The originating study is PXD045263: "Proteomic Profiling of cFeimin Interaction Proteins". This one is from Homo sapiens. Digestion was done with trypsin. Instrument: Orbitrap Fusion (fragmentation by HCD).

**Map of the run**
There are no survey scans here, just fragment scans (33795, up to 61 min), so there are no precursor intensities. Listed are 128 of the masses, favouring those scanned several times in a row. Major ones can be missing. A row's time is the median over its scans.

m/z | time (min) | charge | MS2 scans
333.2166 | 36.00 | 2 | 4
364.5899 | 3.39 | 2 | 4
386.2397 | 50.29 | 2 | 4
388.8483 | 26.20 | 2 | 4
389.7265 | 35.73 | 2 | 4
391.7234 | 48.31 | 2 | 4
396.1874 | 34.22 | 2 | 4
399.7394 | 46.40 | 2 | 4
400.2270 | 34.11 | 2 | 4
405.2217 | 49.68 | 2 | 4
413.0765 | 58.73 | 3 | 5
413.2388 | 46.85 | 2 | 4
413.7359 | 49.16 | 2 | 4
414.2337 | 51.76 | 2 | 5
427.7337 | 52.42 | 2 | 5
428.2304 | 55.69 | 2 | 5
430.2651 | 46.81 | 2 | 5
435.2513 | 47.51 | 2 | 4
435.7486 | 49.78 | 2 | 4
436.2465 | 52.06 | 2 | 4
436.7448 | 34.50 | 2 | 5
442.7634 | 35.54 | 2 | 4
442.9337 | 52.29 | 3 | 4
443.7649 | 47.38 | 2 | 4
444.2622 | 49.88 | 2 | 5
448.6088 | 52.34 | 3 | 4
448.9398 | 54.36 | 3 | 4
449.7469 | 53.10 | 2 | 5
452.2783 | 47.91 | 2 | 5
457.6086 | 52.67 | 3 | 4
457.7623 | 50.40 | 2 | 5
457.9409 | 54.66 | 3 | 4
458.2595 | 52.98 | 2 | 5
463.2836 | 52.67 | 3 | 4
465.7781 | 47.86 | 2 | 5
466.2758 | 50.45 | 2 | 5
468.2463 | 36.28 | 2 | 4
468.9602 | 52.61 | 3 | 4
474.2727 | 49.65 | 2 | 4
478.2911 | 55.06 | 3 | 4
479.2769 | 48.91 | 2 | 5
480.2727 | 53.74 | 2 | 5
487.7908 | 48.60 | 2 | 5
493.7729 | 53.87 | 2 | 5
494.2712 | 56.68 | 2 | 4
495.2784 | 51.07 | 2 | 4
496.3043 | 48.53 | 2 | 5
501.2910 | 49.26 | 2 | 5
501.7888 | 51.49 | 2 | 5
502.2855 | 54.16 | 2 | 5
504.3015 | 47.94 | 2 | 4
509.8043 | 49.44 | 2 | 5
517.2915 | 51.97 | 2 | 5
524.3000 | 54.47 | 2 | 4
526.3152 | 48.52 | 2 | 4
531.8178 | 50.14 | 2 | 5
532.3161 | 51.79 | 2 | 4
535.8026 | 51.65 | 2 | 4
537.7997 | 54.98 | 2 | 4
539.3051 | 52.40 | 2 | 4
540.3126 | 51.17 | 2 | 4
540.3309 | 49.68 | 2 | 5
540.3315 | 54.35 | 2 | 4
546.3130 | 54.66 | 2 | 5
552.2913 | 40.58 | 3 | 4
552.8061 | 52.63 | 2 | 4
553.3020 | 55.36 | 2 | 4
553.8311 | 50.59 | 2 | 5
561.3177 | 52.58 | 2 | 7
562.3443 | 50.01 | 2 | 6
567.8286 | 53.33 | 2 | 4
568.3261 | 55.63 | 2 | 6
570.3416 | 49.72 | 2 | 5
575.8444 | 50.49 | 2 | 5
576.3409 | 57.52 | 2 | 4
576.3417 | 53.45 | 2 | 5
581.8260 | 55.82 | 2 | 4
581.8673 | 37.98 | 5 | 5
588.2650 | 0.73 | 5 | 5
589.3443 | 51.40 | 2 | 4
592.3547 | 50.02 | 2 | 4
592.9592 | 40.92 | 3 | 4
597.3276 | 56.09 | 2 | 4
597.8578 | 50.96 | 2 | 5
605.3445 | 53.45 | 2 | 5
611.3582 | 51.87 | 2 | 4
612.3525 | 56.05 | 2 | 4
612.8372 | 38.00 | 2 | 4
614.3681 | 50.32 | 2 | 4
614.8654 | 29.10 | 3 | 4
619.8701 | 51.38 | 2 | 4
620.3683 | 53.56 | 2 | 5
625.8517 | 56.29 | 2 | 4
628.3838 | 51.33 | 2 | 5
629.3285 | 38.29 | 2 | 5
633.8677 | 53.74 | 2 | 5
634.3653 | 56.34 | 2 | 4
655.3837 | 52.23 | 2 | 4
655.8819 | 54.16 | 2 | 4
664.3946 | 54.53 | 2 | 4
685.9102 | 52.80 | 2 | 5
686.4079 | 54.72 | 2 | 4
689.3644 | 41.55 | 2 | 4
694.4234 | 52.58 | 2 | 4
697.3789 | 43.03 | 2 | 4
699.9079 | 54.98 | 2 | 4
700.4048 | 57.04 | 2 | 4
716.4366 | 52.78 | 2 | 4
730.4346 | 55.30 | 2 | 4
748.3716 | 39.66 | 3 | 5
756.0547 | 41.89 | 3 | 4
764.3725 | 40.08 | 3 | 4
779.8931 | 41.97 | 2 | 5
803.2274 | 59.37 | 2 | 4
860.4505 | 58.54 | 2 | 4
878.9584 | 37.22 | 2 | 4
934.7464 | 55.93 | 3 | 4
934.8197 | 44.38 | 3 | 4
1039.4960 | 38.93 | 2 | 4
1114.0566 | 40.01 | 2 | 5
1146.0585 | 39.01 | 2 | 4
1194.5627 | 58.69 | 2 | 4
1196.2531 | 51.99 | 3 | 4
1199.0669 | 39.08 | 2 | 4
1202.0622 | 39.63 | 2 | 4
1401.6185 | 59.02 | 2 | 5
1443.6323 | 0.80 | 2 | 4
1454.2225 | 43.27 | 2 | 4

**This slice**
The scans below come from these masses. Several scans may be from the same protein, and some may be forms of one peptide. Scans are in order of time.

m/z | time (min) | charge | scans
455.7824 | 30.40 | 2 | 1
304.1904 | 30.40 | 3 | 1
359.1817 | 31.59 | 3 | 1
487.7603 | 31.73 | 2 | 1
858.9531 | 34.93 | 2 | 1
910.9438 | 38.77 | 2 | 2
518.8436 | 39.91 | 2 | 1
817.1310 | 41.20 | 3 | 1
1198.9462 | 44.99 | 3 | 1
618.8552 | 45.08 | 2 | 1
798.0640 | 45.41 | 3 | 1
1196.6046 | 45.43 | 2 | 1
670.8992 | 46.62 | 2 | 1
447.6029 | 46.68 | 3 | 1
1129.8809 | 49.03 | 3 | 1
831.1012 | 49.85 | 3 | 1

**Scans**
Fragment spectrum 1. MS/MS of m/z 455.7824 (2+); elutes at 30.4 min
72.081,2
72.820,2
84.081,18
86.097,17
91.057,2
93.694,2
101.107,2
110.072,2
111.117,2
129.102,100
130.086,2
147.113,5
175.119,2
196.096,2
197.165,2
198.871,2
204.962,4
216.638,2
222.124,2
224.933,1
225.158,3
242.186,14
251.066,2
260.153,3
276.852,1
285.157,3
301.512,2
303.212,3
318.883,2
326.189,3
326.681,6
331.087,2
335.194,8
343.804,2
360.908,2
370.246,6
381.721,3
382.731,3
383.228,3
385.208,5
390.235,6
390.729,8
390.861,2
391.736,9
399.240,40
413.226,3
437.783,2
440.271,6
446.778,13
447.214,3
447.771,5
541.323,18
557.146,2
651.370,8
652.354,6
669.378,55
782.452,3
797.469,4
Ions assigned:
* 84.081 = imm(K-NH3)
* 86.097 = imm(L/I)
* 101.107 = imm(K)
* 110.072 = imm(H)
* 129.102 = y1-H2O
* 130.086 = y1-NH3
* 147.113 = y1
* 225.158 = b2-NH3
* 242.186 = b2
* 303.212 = y2
* 326.189 = y5-H2O++
* 326.681 = y5-NH3++
* 335.194 = y5++
* 370.246 = b3
* 382.731 = b6++
* 390.235 = y6-H2O++
* 390.729 = y6-NH3++
* 399.240 = y6++
* 440.271 = y3
* 446.778 = precursor-H2O++
* 541.323 = y4
* 651.370 = y5-H2O
* 652.354 = y5-NH3
* 669.378 = y5
* 797.469 = y6
Ranking: {"IKQTHRK": "99%"}

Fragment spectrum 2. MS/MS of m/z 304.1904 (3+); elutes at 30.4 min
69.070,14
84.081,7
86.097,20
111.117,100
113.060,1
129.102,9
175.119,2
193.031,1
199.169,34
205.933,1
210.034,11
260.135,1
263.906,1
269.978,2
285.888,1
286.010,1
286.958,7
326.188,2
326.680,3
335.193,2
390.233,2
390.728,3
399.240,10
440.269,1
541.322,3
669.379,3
The same neutral mass as scan 1, in a different charge state and at about the same time. The peaks in common include that scan's y3, y4, y5, y5++ and y6++.
Ions assigned:
* 84.081 = imm(K-NH3)
* 86.097 = imm(L/I)
* 129.102 = y1-H2O
* 326.188 = y5-H2O++
* 326.680 = y5-NH3++
* 335.193 = y5++
* 390.233 = y6-H2O++
* 390.728 = y6-NH3++
* 399.240 = y6++
* 440.269 = y3
* 541.322 = y4
* 669.379 = y5
Ranking: {"IKQTHRK": "99%"}

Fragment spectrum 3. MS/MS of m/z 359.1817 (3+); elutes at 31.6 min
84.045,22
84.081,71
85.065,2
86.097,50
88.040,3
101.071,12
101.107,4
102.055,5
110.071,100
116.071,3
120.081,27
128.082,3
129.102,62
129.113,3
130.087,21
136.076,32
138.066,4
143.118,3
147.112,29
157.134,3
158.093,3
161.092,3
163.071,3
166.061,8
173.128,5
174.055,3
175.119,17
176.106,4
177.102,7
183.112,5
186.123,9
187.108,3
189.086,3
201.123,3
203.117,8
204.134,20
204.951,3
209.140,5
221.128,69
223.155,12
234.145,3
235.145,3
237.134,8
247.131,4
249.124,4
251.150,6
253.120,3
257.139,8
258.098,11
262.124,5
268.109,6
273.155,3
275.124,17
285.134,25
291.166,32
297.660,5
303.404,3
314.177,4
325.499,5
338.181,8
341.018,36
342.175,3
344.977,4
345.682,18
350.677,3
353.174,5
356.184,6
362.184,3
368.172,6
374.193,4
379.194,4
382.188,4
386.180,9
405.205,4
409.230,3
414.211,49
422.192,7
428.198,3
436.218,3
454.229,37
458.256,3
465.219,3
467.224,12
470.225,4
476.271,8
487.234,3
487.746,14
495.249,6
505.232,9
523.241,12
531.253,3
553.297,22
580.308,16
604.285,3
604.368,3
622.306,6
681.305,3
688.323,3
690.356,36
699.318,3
Ions assigned:
* 84.081 = imm(K-NH3)
* 101.107 = imm(K)
* 110.071 = imm(H)
* 120.081 = imm(F)
* 129.102 = y1-H2O
* 130.087 = y1-NH3
* 136.076 = imm(Y)
* 147.112 = y1
* 186.123 = y2-H2O
* 187.108 = y2-NH3
* 204.134 = y2
* 209.140 = internal-HV-CO
* 221.128 = a2
* 237.134 = internal-HV
* 247.131 = internal-HH-CO
* 249.124 = b2
* 253.120 = b4-H2O++
* 257.139 = internal-FH-CO
* 262.124 = b4++
* 273.155 = y3-H2O
* 275.124 = internal-HH
* 285.134 = internal-FH
* 291.166 = y3
* 325.499 = y8+++
* 345.682 = y6++
* 353.174 = precursor-H2O+++
* 368.172 = b3-H2O
* 374.193 = internal-HHV
* 386.180 = b3
* 405.205 = y7-H2O++
* 414.211 = y7++
* 422.192 = internal-FHH
* 436.218 = y4-H2O
* 454.229 = y4
* 465.219 = b8++
* 487.746 = y8++
* 495.249 = a4
* 505.232 = b4-H2O
* 523.241 = b4
* 553.297 = y5
* 622.306 = b5
* 690.356 = y6
Ranking: {"TFHHVYSGK": "99%"}

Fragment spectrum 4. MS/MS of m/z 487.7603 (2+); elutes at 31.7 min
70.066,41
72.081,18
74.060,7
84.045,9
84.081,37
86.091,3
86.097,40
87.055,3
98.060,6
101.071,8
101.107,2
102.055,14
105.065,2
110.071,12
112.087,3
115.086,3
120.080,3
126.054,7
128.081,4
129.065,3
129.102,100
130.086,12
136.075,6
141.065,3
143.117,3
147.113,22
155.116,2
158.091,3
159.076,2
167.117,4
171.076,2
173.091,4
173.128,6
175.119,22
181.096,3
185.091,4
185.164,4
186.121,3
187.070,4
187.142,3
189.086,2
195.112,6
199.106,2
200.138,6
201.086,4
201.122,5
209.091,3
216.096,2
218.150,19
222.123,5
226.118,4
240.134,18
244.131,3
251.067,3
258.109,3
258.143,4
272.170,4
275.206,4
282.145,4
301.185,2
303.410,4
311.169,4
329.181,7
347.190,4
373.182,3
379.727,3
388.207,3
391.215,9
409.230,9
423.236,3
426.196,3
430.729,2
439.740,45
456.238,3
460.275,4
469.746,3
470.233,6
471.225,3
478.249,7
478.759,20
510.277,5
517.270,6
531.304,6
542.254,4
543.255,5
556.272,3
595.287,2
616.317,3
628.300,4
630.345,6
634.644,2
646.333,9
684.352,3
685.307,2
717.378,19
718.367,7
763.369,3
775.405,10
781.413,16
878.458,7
Ions assigned:
* 84.045 = imm(E-H2O)
* 84.081 = imm(K-NH3)
* 86.097 = imm(L/I)
* 101.107 = imm(K)
* 102.055 = a1
* 129.102 = y1-H2O
* 130.086 = y1-NH3
* 147.113 = y1
* 200.138 = y2-H2O
* 201.122 = y2-NH3
* 218.150 = y2
* 240.134 = b2-H2O
* 258.109 = internal-ADA
* 258.143 = b2
* 301.185 = a3
* 311.169 = b3-H2O
* 329.181 = b3
* 347.190 = y3
* 423.236 = y8++
* 426.196 = b4-H2O
* 460.275 = y4
* 478.759 = precursor-H2O++
* 531.304 = y5
* 646.333 = y6
* 717.378 = y7
Ranking: {"EKADALEAK": "99%"}

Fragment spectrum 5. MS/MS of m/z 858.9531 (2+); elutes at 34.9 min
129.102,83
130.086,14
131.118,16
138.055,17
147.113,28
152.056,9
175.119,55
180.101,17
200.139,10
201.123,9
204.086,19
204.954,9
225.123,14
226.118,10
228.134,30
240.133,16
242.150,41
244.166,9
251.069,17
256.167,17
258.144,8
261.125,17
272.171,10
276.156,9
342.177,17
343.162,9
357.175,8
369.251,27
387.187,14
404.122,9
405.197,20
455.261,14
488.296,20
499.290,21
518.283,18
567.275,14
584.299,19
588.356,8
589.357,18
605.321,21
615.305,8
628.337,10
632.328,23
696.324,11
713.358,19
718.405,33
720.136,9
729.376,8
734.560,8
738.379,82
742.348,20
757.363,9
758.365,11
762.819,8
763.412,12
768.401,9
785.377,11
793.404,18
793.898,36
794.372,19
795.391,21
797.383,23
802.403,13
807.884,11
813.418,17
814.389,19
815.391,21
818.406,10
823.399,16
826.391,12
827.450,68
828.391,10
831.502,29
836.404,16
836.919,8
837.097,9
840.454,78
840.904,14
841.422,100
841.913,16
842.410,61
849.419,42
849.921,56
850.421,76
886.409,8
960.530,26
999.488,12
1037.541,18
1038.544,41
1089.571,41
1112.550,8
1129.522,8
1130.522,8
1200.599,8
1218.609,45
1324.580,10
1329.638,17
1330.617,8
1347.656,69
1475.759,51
Ions assigned:
* 129.102 = y1-H2O
* 130.086 = y1-NH3
* 147.113 = y1
* 258.144 = y2-H2O
* 276.156 = y2
* 387.187 = y3-H2O
* 405.197 = y3
* 499.290 = b4
* 518.283 = y4
* 628.337 = b5
* 729.376 = b6
* 1089.571 = y9
* 1200.599 = y10-H2O
* 1218.609 = y10
Ranking: {"KRDVETLQQTIEEK": "90%"}

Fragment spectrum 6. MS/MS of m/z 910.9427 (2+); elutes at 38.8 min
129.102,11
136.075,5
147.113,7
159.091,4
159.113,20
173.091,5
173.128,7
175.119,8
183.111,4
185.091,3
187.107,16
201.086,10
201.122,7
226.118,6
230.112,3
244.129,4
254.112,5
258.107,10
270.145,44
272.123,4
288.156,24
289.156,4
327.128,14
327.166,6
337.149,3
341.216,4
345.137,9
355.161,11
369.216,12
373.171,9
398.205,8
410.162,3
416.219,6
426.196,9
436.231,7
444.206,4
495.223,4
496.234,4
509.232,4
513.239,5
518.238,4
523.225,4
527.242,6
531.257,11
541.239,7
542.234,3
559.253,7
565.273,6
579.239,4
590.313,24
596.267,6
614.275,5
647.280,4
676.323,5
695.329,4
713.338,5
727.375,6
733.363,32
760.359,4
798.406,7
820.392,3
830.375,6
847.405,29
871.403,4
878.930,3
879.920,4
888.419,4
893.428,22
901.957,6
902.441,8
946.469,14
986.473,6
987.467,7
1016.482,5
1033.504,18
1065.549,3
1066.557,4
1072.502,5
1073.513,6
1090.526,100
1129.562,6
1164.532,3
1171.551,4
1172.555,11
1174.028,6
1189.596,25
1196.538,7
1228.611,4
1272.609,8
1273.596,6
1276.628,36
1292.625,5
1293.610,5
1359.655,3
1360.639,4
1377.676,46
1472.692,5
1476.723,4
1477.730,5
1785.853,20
Ions assigned:
* 129.102 = y1-H2O
* 136.075 = imm(Y)
* 147.113 = y1
* 518.238 = y4
* 647.280 = y5
* 760.359 = y6
* 871.403 = y7-NH3
* 888.419 = y7
* 1016.482 = y8
* 1129.562 = y9
* 1292.625 = y10
Ranking: {"LGTQEYLQQLESHM[+15.9949]K": "80%"}

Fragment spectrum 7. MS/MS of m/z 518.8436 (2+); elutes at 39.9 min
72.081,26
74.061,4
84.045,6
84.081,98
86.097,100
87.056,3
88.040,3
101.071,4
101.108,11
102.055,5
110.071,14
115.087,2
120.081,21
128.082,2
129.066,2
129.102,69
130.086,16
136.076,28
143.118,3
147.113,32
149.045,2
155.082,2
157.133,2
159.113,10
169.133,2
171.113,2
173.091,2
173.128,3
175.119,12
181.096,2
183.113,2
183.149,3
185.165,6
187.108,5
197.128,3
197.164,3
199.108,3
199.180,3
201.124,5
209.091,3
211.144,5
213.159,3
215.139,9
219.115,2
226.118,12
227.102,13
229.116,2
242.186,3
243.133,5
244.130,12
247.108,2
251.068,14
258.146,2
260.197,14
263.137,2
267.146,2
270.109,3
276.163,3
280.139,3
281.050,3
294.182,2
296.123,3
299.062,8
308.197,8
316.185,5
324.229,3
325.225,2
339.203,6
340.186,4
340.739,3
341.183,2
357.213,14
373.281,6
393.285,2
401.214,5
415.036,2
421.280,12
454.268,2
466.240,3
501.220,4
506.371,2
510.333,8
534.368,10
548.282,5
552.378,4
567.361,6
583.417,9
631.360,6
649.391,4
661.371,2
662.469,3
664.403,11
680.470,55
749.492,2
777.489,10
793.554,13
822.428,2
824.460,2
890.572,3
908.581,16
Ions assigned:
* 84.081 = imm(K-NH3)
* 86.097 = imm(L/I)
* 88.040 = imm(D)
* 101.108 = a1
* 129.102 = y1-H2O
* 130.086 = y1-NH3
* 147.113 = y1
* 183.149 = internal-LP-CO
* 201.124 = internal-DL-CO
* 211.144 = internal-LP
* 226.118 = b2-H2O
* 227.102 = b2-NH3
* 229.116 = internal-DL
* 242.186 = y2-H2O
* 244.130 = b2
* 260.197 = y2
* 276.163 = b5++
* 308.197 = internal-LPP
* 324.229 = internal-PLL
* 339.203 = b3-H2O
* 340.186 = b3-NH3
* 340.739 = y6++
* 357.213 = b3
* 373.281 = y3
* 421.280 = internal-LPPL
* 454.268 = b4
* 510.333 = precursor-NH3++
* 534.368 = internal-PPLLL
* 583.417 = y5
* 664.403 = b6
* 680.470 = y6
* 749.492 = a7
* 777.489 = b7
* 793.554 = y7
* 890.572 = b8
* 908.581 = y8
Ranking: {"KDLPPLLLK": "99%"}

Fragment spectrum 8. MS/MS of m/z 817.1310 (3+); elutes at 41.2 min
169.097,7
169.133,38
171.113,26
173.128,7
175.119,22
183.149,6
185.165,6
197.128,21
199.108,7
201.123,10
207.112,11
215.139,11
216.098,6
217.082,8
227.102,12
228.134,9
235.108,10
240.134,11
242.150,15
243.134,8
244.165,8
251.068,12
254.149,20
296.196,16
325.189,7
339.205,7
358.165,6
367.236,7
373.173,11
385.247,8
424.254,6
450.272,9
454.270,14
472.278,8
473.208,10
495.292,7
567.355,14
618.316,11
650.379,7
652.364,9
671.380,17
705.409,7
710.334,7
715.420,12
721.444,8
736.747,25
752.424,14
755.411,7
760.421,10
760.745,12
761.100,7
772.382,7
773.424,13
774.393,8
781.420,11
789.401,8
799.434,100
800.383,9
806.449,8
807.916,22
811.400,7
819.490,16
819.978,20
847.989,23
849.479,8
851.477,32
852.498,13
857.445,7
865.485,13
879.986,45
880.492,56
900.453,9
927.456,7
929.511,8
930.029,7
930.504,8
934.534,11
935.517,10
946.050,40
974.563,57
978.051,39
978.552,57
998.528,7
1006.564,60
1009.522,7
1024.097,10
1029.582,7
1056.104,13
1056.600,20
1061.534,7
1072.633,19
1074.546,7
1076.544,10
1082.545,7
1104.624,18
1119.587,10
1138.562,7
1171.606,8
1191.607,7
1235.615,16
Ions assigned:
* 171.113 = b2
* 175.119 = y1
* 240.134 = internal-AAP
* 242.150 = b3
* 254.149 = internal-PVG
* 325.189 = internal-APVG
* 339.205 = b4
* 450.272 = internal-PVGPV
* 495.292 = b6
* 721.444 = y6
* 736.747 = y22+++
* 752.424 = y14++
* 847.989 = y17-CH4SO++
* 851.477 = y16++
* 879.986 = y17++
* 880.492 = y17++ M+1
* 929.511 = y18++
* 946.050 = y19-CH4SO++
* 974.563 = y20-CH4SO++
* 978.051 = y19++
* 978.552 = y19++ M+1
* 1006.564 = y20++
* 1024.097 = y21-CH4SO++
* 1056.104 = y21++
* 1056.600 = y21++ M+1
* 1104.624 = y22++
Ranking: {"VAAPVGPVGPTPTVLPM[+15.9949]GAPVPRPR": "90%"}

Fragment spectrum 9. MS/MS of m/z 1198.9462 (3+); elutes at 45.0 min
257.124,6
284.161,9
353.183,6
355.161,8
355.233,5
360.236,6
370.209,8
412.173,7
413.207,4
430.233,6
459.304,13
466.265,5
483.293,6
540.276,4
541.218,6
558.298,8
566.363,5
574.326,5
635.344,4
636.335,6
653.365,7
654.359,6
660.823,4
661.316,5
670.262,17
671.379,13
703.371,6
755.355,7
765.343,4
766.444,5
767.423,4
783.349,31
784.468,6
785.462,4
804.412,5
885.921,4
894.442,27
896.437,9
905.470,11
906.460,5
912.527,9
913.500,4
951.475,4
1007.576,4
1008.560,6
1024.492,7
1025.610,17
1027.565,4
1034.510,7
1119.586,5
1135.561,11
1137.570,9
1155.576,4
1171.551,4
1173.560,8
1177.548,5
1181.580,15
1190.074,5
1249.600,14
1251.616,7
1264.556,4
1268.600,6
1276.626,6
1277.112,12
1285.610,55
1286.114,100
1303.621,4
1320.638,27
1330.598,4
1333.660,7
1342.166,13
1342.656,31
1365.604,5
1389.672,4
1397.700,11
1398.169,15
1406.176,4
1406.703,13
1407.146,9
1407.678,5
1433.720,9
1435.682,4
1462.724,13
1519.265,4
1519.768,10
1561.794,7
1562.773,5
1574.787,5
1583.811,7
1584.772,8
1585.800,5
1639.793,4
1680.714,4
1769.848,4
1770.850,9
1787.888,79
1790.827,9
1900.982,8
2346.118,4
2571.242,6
Ions assigned:
* 257.124 = internal-QQ
* 284.161 = b3-H2O
* 355.161 = internal-PEQ
* 355.233 = internal-QLL
* 360.236 = y3
* 370.209 = internal-LQQ
* 413.207 = b4-NH3
* 430.233 = b4
* 459.304 = y4
* 483.293 = internal-LQQL
* 540.276 = b5-H2O
* 558.298 = b5
* 574.326 = y5
* 653.365 = b6-H2O
* 654.359 = b6-NH3
* 660.823 = y12++
* 671.379 = b6
* 703.371 = y6
* 766.444 = b7-H2O
* 767.423 = b7-NH3
* 784.468 = b7
* 804.412 = y7
* 885.921 = y16-NH3++
* 894.442 = y16++
* 905.470 = y8
* 912.527 = b8
* 1007.576 = b9-H2O
* 1008.560 = b9-NH3
* 1025.610 = b9
* 1034.510 = y9
* 1135.561 = y10
* 1249.600 = y11
* 1276.626 = y23-H2O++
* 1277.112 = y23-NH3++
* 1285.610 = y23++
* 1286.114 = y23++ M+1
* 1303.621 = y12-NH3
* 1320.638 = y12
* 1333.660 = y24-NH3++
* 1342.166 = y24++
* 1397.700 = y25-NH3++
* 1406.176 = y25++
* 1433.720 = y13
* 1462.724 = y26++
* 1519.265 = y27++
* 1519.768 = y27++ M+1
* 1561.794 = y14
* 1574.787 = y28-NH3++
* 1769.848 = y16-H2O
* 1770.850 = y16-NH3
* 1787.888 = y16
* 1900.982 = y17
Ranking: {"STLQQLLQLPQGEEEIPEQIANTETTEDVKGR": "99%"}

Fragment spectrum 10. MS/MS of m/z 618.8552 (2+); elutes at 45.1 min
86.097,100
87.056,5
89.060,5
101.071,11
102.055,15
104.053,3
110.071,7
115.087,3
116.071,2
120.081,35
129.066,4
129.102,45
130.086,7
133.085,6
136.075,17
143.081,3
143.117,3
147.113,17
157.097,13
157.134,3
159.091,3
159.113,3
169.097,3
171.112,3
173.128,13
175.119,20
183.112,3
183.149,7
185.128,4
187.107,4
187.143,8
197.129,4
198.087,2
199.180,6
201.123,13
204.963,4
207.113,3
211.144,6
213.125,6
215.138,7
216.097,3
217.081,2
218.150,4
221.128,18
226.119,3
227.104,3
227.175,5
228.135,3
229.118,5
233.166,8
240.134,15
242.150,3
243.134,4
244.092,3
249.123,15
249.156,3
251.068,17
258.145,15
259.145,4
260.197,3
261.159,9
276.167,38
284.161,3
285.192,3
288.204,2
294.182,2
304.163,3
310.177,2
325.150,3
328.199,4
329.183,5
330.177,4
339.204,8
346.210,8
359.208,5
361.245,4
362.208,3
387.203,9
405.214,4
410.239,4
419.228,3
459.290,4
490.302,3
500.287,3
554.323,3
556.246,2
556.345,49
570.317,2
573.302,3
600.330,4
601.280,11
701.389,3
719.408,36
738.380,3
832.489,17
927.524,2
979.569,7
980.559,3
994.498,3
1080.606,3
Ions assigned: none
Ranking: unknown

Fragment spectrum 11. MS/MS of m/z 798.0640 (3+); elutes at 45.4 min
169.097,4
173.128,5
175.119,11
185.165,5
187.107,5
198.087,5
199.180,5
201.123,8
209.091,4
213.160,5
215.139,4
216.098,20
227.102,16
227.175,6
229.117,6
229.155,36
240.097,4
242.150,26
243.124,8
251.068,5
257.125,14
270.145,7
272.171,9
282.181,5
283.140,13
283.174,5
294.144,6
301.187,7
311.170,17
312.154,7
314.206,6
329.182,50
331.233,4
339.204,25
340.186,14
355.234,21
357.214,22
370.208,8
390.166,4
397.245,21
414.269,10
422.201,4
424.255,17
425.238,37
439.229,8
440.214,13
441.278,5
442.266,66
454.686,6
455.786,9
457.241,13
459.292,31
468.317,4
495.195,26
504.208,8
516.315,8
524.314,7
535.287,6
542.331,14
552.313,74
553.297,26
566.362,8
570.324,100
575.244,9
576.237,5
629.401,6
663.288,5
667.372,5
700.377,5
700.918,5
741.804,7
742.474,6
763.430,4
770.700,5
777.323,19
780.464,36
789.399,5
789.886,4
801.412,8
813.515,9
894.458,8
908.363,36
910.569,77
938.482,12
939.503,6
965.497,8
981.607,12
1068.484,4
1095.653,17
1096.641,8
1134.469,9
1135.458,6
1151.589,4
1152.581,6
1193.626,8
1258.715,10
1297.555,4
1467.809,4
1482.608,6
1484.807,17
Ions assigned:
* 175.119 = y1
* 282.181 = internal-PAL
* 283.140 = internal-GQP
* 390.166 = internal-PEY
* 454.686 = b9++
* 455.786 = y8++
* 495.195 = b5
* 504.208 = internal-PEYN
* 516.315 = y4
* 575.244 = internal-PEYNA
* 629.401 = y5
* 663.288 = b7
* 741.804 = b14++
* 742.474 = y6
* 777.323 = b8
* 813.515 = y7
* 908.363 = b9
* 910.569 = y8
* 981.607 = y9
* 1095.653 = y10
* 1134.469 = b11
* 1258.715 = y11
* 1467.809 = y13-NH3
* 1482.608 = b14
* 1484.807 = y13
Ranking: {"HGN[+0.9840]GQPANMPEYNAPALLELVR": "90%"}

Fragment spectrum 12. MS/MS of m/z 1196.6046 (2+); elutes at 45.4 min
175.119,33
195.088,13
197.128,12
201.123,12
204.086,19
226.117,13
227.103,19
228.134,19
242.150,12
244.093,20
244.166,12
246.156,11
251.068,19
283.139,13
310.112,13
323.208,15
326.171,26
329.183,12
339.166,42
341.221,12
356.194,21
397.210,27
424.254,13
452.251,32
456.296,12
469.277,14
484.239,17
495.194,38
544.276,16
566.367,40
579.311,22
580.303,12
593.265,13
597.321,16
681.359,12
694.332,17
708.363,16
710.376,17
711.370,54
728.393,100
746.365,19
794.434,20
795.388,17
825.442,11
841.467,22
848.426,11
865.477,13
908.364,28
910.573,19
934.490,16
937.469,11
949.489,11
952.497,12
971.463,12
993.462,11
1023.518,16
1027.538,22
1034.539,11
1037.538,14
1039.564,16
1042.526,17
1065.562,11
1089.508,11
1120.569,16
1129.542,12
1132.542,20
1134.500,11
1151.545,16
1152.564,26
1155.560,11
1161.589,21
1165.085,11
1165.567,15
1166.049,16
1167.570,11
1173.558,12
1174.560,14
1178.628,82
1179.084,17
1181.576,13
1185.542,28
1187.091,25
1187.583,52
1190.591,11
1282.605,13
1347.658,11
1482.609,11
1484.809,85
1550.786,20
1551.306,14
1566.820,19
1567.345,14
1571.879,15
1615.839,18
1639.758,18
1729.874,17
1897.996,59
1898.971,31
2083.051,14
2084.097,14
Same neutral mass as scan 11, at another charge and at about the same time. The peaks in common include that scan's b5, b9, b14, y1, y8 and y13.
Ions assigned:
* 175.119 = y1
* 195.088 = b2
* 283.139 = internal-GQP
* 310.112 = b3
* 495.194 = b5
* 908.364 = b9
* 910.573 = y8
* 949.489 = y17++
* 1187.583 = precursor-H2O++
* 1482.609 = b14
* 1484.809 = y13
* 1615.839 = y14
* 1729.874 = y15
* 1897.996 = y17
* 2083.051 = y19
Ranking: {"HGN[+0.9840]GQPANMPEYNAPALLELVR": "75%"}

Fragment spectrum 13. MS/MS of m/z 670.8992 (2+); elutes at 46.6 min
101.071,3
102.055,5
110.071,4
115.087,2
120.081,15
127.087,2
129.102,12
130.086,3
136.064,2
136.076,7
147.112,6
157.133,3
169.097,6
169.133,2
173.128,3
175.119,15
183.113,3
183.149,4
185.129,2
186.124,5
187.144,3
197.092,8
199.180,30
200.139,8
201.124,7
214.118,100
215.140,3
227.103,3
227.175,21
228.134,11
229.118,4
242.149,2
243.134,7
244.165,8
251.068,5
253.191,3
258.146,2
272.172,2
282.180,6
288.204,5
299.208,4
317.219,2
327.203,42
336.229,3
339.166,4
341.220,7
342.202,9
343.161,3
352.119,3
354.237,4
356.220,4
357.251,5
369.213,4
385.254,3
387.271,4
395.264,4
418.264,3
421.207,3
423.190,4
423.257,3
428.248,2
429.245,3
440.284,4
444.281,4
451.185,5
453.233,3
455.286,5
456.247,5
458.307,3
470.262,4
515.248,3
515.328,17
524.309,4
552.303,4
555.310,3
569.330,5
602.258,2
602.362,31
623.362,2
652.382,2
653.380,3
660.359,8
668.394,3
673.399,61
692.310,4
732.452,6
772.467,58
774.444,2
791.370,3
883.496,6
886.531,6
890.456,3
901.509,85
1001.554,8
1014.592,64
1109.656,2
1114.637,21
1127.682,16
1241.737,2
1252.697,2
Ions assigned:
* 102.055 = imm(E)
* 175.119 = y1
* 186.124 = a2
* 197.092 = b2-NH3
* 199.180 = internal-IL-CO
* 200.139 = internal-NI-CO
* 201.124 = internal-EV-CO
* 214.118 = b2
* 215.140 = internal-LE-CO
* 227.175 = internal-IL
* 228.134 = internal-NI
* 229.118 = internal-EV
* 243.134 = internal-LE
* 258.146 = internal-VAS
* 288.204 = y2
* 299.208 = a3
* 327.203 = b3
* 341.220 = internal-NIL
* 342.202 = internal-LEV
* 356.220 = internal-ILE
* 387.271 = y3
* 423.257 = b4-NH3
* 440.284 = b4
* 455.286 = internal-ILEV
* 458.307 = y4
* 470.262 = internal-NILE
* 515.328 = y5
* 552.303 = b5-NH3
* 569.330 = b5
* 602.362 = y6
* 668.394 = b6
* 673.399 = y7
* 772.467 = y8
* 883.496 = b9
* 901.509 = y9
* 1014.592 = y10
* 1109.656 = y11-H2O
* 1127.682 = y11
Ranking: {"VNILEVASGAVLR": "99%"}

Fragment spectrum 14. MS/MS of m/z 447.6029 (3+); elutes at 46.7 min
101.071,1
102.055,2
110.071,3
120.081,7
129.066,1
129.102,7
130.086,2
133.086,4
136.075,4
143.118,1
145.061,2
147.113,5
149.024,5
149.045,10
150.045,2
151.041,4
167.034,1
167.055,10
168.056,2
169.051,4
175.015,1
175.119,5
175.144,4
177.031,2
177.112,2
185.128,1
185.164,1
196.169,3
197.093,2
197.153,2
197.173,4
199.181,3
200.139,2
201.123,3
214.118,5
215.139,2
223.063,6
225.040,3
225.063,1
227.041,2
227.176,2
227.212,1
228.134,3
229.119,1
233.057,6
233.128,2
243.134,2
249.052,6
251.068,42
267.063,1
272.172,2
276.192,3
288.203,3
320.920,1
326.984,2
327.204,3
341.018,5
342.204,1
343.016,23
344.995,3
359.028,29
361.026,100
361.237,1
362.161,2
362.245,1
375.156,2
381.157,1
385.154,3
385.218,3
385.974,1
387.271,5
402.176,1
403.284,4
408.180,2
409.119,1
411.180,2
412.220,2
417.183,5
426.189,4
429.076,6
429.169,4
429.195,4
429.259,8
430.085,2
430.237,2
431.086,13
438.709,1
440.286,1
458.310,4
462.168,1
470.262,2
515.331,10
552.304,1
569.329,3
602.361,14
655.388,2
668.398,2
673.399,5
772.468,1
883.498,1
Same neutral mass as scan 13, in a different charge state and at about the same time. Shared peaks include that scan's y1, y2, y3, y4, y5, y6, y7 and y8.
Ions assigned:
* 102.055 = imm(E)
* 175.119 = y1
* 197.093 = b2-NH3
* 214.118 = b2
* 288.203 = y2
* 327.204 = b3
* 387.271 = y3
* 440.286 = b4
* 458.310 = y4
* 515.331 = y5
* 552.304 = b5-NH3
* 569.329 = b5
* 602.361 = y6
* 655.388 = y7-H2O
* 668.398 = b6
* 673.399 = y7
* 772.468 = y8
Ranking: {"VNILEVASGAVLR": "90%"}

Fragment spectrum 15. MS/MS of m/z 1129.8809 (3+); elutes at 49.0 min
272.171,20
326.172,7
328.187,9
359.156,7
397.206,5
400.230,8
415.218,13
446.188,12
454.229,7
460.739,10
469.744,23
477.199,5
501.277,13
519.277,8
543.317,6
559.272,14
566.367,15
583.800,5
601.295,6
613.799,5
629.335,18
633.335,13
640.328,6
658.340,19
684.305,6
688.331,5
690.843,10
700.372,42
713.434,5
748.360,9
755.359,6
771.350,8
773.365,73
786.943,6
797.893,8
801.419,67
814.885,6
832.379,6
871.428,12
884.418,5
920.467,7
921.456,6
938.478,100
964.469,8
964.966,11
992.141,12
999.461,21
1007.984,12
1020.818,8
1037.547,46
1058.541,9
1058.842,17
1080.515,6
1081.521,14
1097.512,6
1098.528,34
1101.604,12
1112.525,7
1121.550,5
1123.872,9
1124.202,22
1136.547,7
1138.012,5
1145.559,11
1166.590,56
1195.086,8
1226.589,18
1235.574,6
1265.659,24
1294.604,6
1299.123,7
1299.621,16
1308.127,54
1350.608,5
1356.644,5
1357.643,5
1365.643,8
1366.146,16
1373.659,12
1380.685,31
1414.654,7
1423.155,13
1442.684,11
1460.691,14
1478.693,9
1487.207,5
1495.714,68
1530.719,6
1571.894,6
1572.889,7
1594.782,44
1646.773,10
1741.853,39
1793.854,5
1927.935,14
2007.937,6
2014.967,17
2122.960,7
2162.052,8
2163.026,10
Ions assigned:
* 272.171 = y2
* 326.172 = internal-PEV
* 328.187 = b3
* 359.156 = internal-KDD
* 397.206 = b4-H2O
* 400.230 = y3
* 415.218 = b4
* 446.188 = internal-SKDD
* 454.229 = internal-PEVQ
* 460.739 = y8-H2O++
* 469.744 = y8++
* 477.199 = internal-FVDD
* 501.277 = y4
* 519.277 = y9++
* 543.317 = b5
* 583.800 = y10++
* 601.295 = internal-PEVQF
* 613.799 = b11++
* 629.335 = y5
* 633.335 = y11++
* 640.328 = b6-H2O
* 658.340 = b6
* 688.331 = internal-PEVQFS
* 690.843 = y12++
* 700.372 = y6
* 748.360 = y13++
* 755.359 = b7-H2O
* 773.365 = b7
* 797.893 = y14++
* 801.419 = y7
* 814.885 = b14-H2O++
* 871.428 = y15++
* 920.467 = y8-H2O
* 921.456 = y8-NH3
* 938.478 = y8
* 964.469 = y16++
* 964.966 = y16++ M+1
* 999.461 = b9
* 1007.984 = y17++
* 1020.818 = y26+++
* 1037.547 = y9
* 1080.515 = b10-H2O
* 1081.521 = y18++
* 1098.528 = b10
* 1123.872 = precursor-H2O+++
* 1124.202 = precursor-NH3+++
* 1136.547 = y19-H2O++
* 1145.559 = y19++
* 1166.590 = y10
* 1195.086 = y20++
* 1226.589 = b11
* 1265.659 = y11
* 1299.123 = y22-H2O++
* 1299.621 = y22-NH3++
* 1308.127 = y22++
* 1356.644 = b12-NH3
* 1357.643 = b12-NH3 M+1
* 1365.643 = y23++
* 1366.146 = y23++ M+1
* 1373.659 = b12
* 1380.685 = y12
* 1414.654 = y24-NH3++
* 1423.155 = y24++
* 1442.684 = b13-H2O
* 1460.691 = b13
* 1478.693 = y13-NH3
* 1487.207 = y25++
* 1495.714 = y13
* 1530.719 = y26++
* 1594.782 = y14
* 1646.773 = b14
* 1741.853 = y15
* 1793.854 = b15
* 1927.935 = y16
* 2007.937 = b17
* 2014.967 = y17
* 2122.960 = b18
Ranking: {"VDISKDDPEVQFSWFVDDVEVHTAQTQPR": "99%"}

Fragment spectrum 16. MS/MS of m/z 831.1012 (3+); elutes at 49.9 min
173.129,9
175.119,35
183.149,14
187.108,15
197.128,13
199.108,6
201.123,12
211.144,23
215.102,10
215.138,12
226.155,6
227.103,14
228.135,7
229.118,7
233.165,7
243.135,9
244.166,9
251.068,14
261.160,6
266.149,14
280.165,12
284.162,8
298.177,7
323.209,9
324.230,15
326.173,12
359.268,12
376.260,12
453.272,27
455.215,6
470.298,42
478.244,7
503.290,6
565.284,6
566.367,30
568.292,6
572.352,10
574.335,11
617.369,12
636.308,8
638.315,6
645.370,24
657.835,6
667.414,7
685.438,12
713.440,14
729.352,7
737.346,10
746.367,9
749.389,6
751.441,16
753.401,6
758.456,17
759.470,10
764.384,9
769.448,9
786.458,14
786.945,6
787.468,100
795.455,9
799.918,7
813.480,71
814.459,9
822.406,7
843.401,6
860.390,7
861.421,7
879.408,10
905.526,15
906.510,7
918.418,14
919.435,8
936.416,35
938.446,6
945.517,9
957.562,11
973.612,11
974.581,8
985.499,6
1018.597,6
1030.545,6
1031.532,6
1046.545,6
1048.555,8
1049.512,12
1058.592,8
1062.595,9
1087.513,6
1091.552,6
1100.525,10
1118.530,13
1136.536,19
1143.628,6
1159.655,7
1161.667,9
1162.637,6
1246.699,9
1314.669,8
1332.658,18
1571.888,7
Ions assigned:
* 175.119 = y1
* 453.272 = y8++
* 503.290 = y4
* 574.335 = y5
* 645.370 = y6
* 737.346 = b13++
* 758.456 = y7
* 905.526 = y8
* 985.499 = b9
* 1018.597 = y9
* 1100.525 = b10
Ranking: {"N[+0.9840]GTLNIKQDDPFELFIAATNIR": "70%", "NGTLN[+0.9840]IKQDDPFELFIAATNIR": "15%"}
The doubt is over which residue is modified.

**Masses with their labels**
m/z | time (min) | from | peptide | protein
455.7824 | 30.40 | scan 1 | IKQTHRK | LONP1
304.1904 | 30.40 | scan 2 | IKQTHRK | LONP1
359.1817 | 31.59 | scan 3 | TFHHVYSGK | DDX21
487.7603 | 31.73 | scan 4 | EKADALEAK | BAZ1A
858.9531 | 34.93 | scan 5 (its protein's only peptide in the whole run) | KRDVETLQQTIEEK | GOLGB1 (rests on one peptide)
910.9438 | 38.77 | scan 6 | LGTQEYLQQLESHM[+15.9949]K (uncertain) | EDC4, if the peptide is right
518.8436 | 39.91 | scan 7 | KDLPPLLLK | NAT10
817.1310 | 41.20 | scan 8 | VAAPVGPVGPTPTVLPM[+15.9949]GAPVPRPR | SF3B2
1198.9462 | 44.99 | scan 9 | STLQQLLQLPQGEEEIPEQIANTETTEDVKGR | NCAPD2
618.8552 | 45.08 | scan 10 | unlabelled | -
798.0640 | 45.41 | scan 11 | HGN[+0.9840]GQPANMPEYNAPALLELVR | AMOTL1
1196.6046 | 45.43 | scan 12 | HGN[+0.9840]GQPANMPEYNAPALLELVR (uncertain) | AMOTL1, if the peptide is right
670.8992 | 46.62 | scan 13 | VNILEVASGAVLR | TBL3
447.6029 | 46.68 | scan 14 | VNILEVASGAVLR | TBL3
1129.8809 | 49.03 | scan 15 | VDISKDDPEVQFSWFVDDVEVHTAQTQPR | -
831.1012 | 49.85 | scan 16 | N[+0.9840]GTLNIKQDDPFELFIAATNIR (site uncertain) | NAT10

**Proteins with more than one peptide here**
- Scans 7 and 16: 2 peptides of RNA cytidine acetyltransferase (NAT10, Q9H0A0). These scans cover residues 82-103 and 689-697 of its 1025 residues.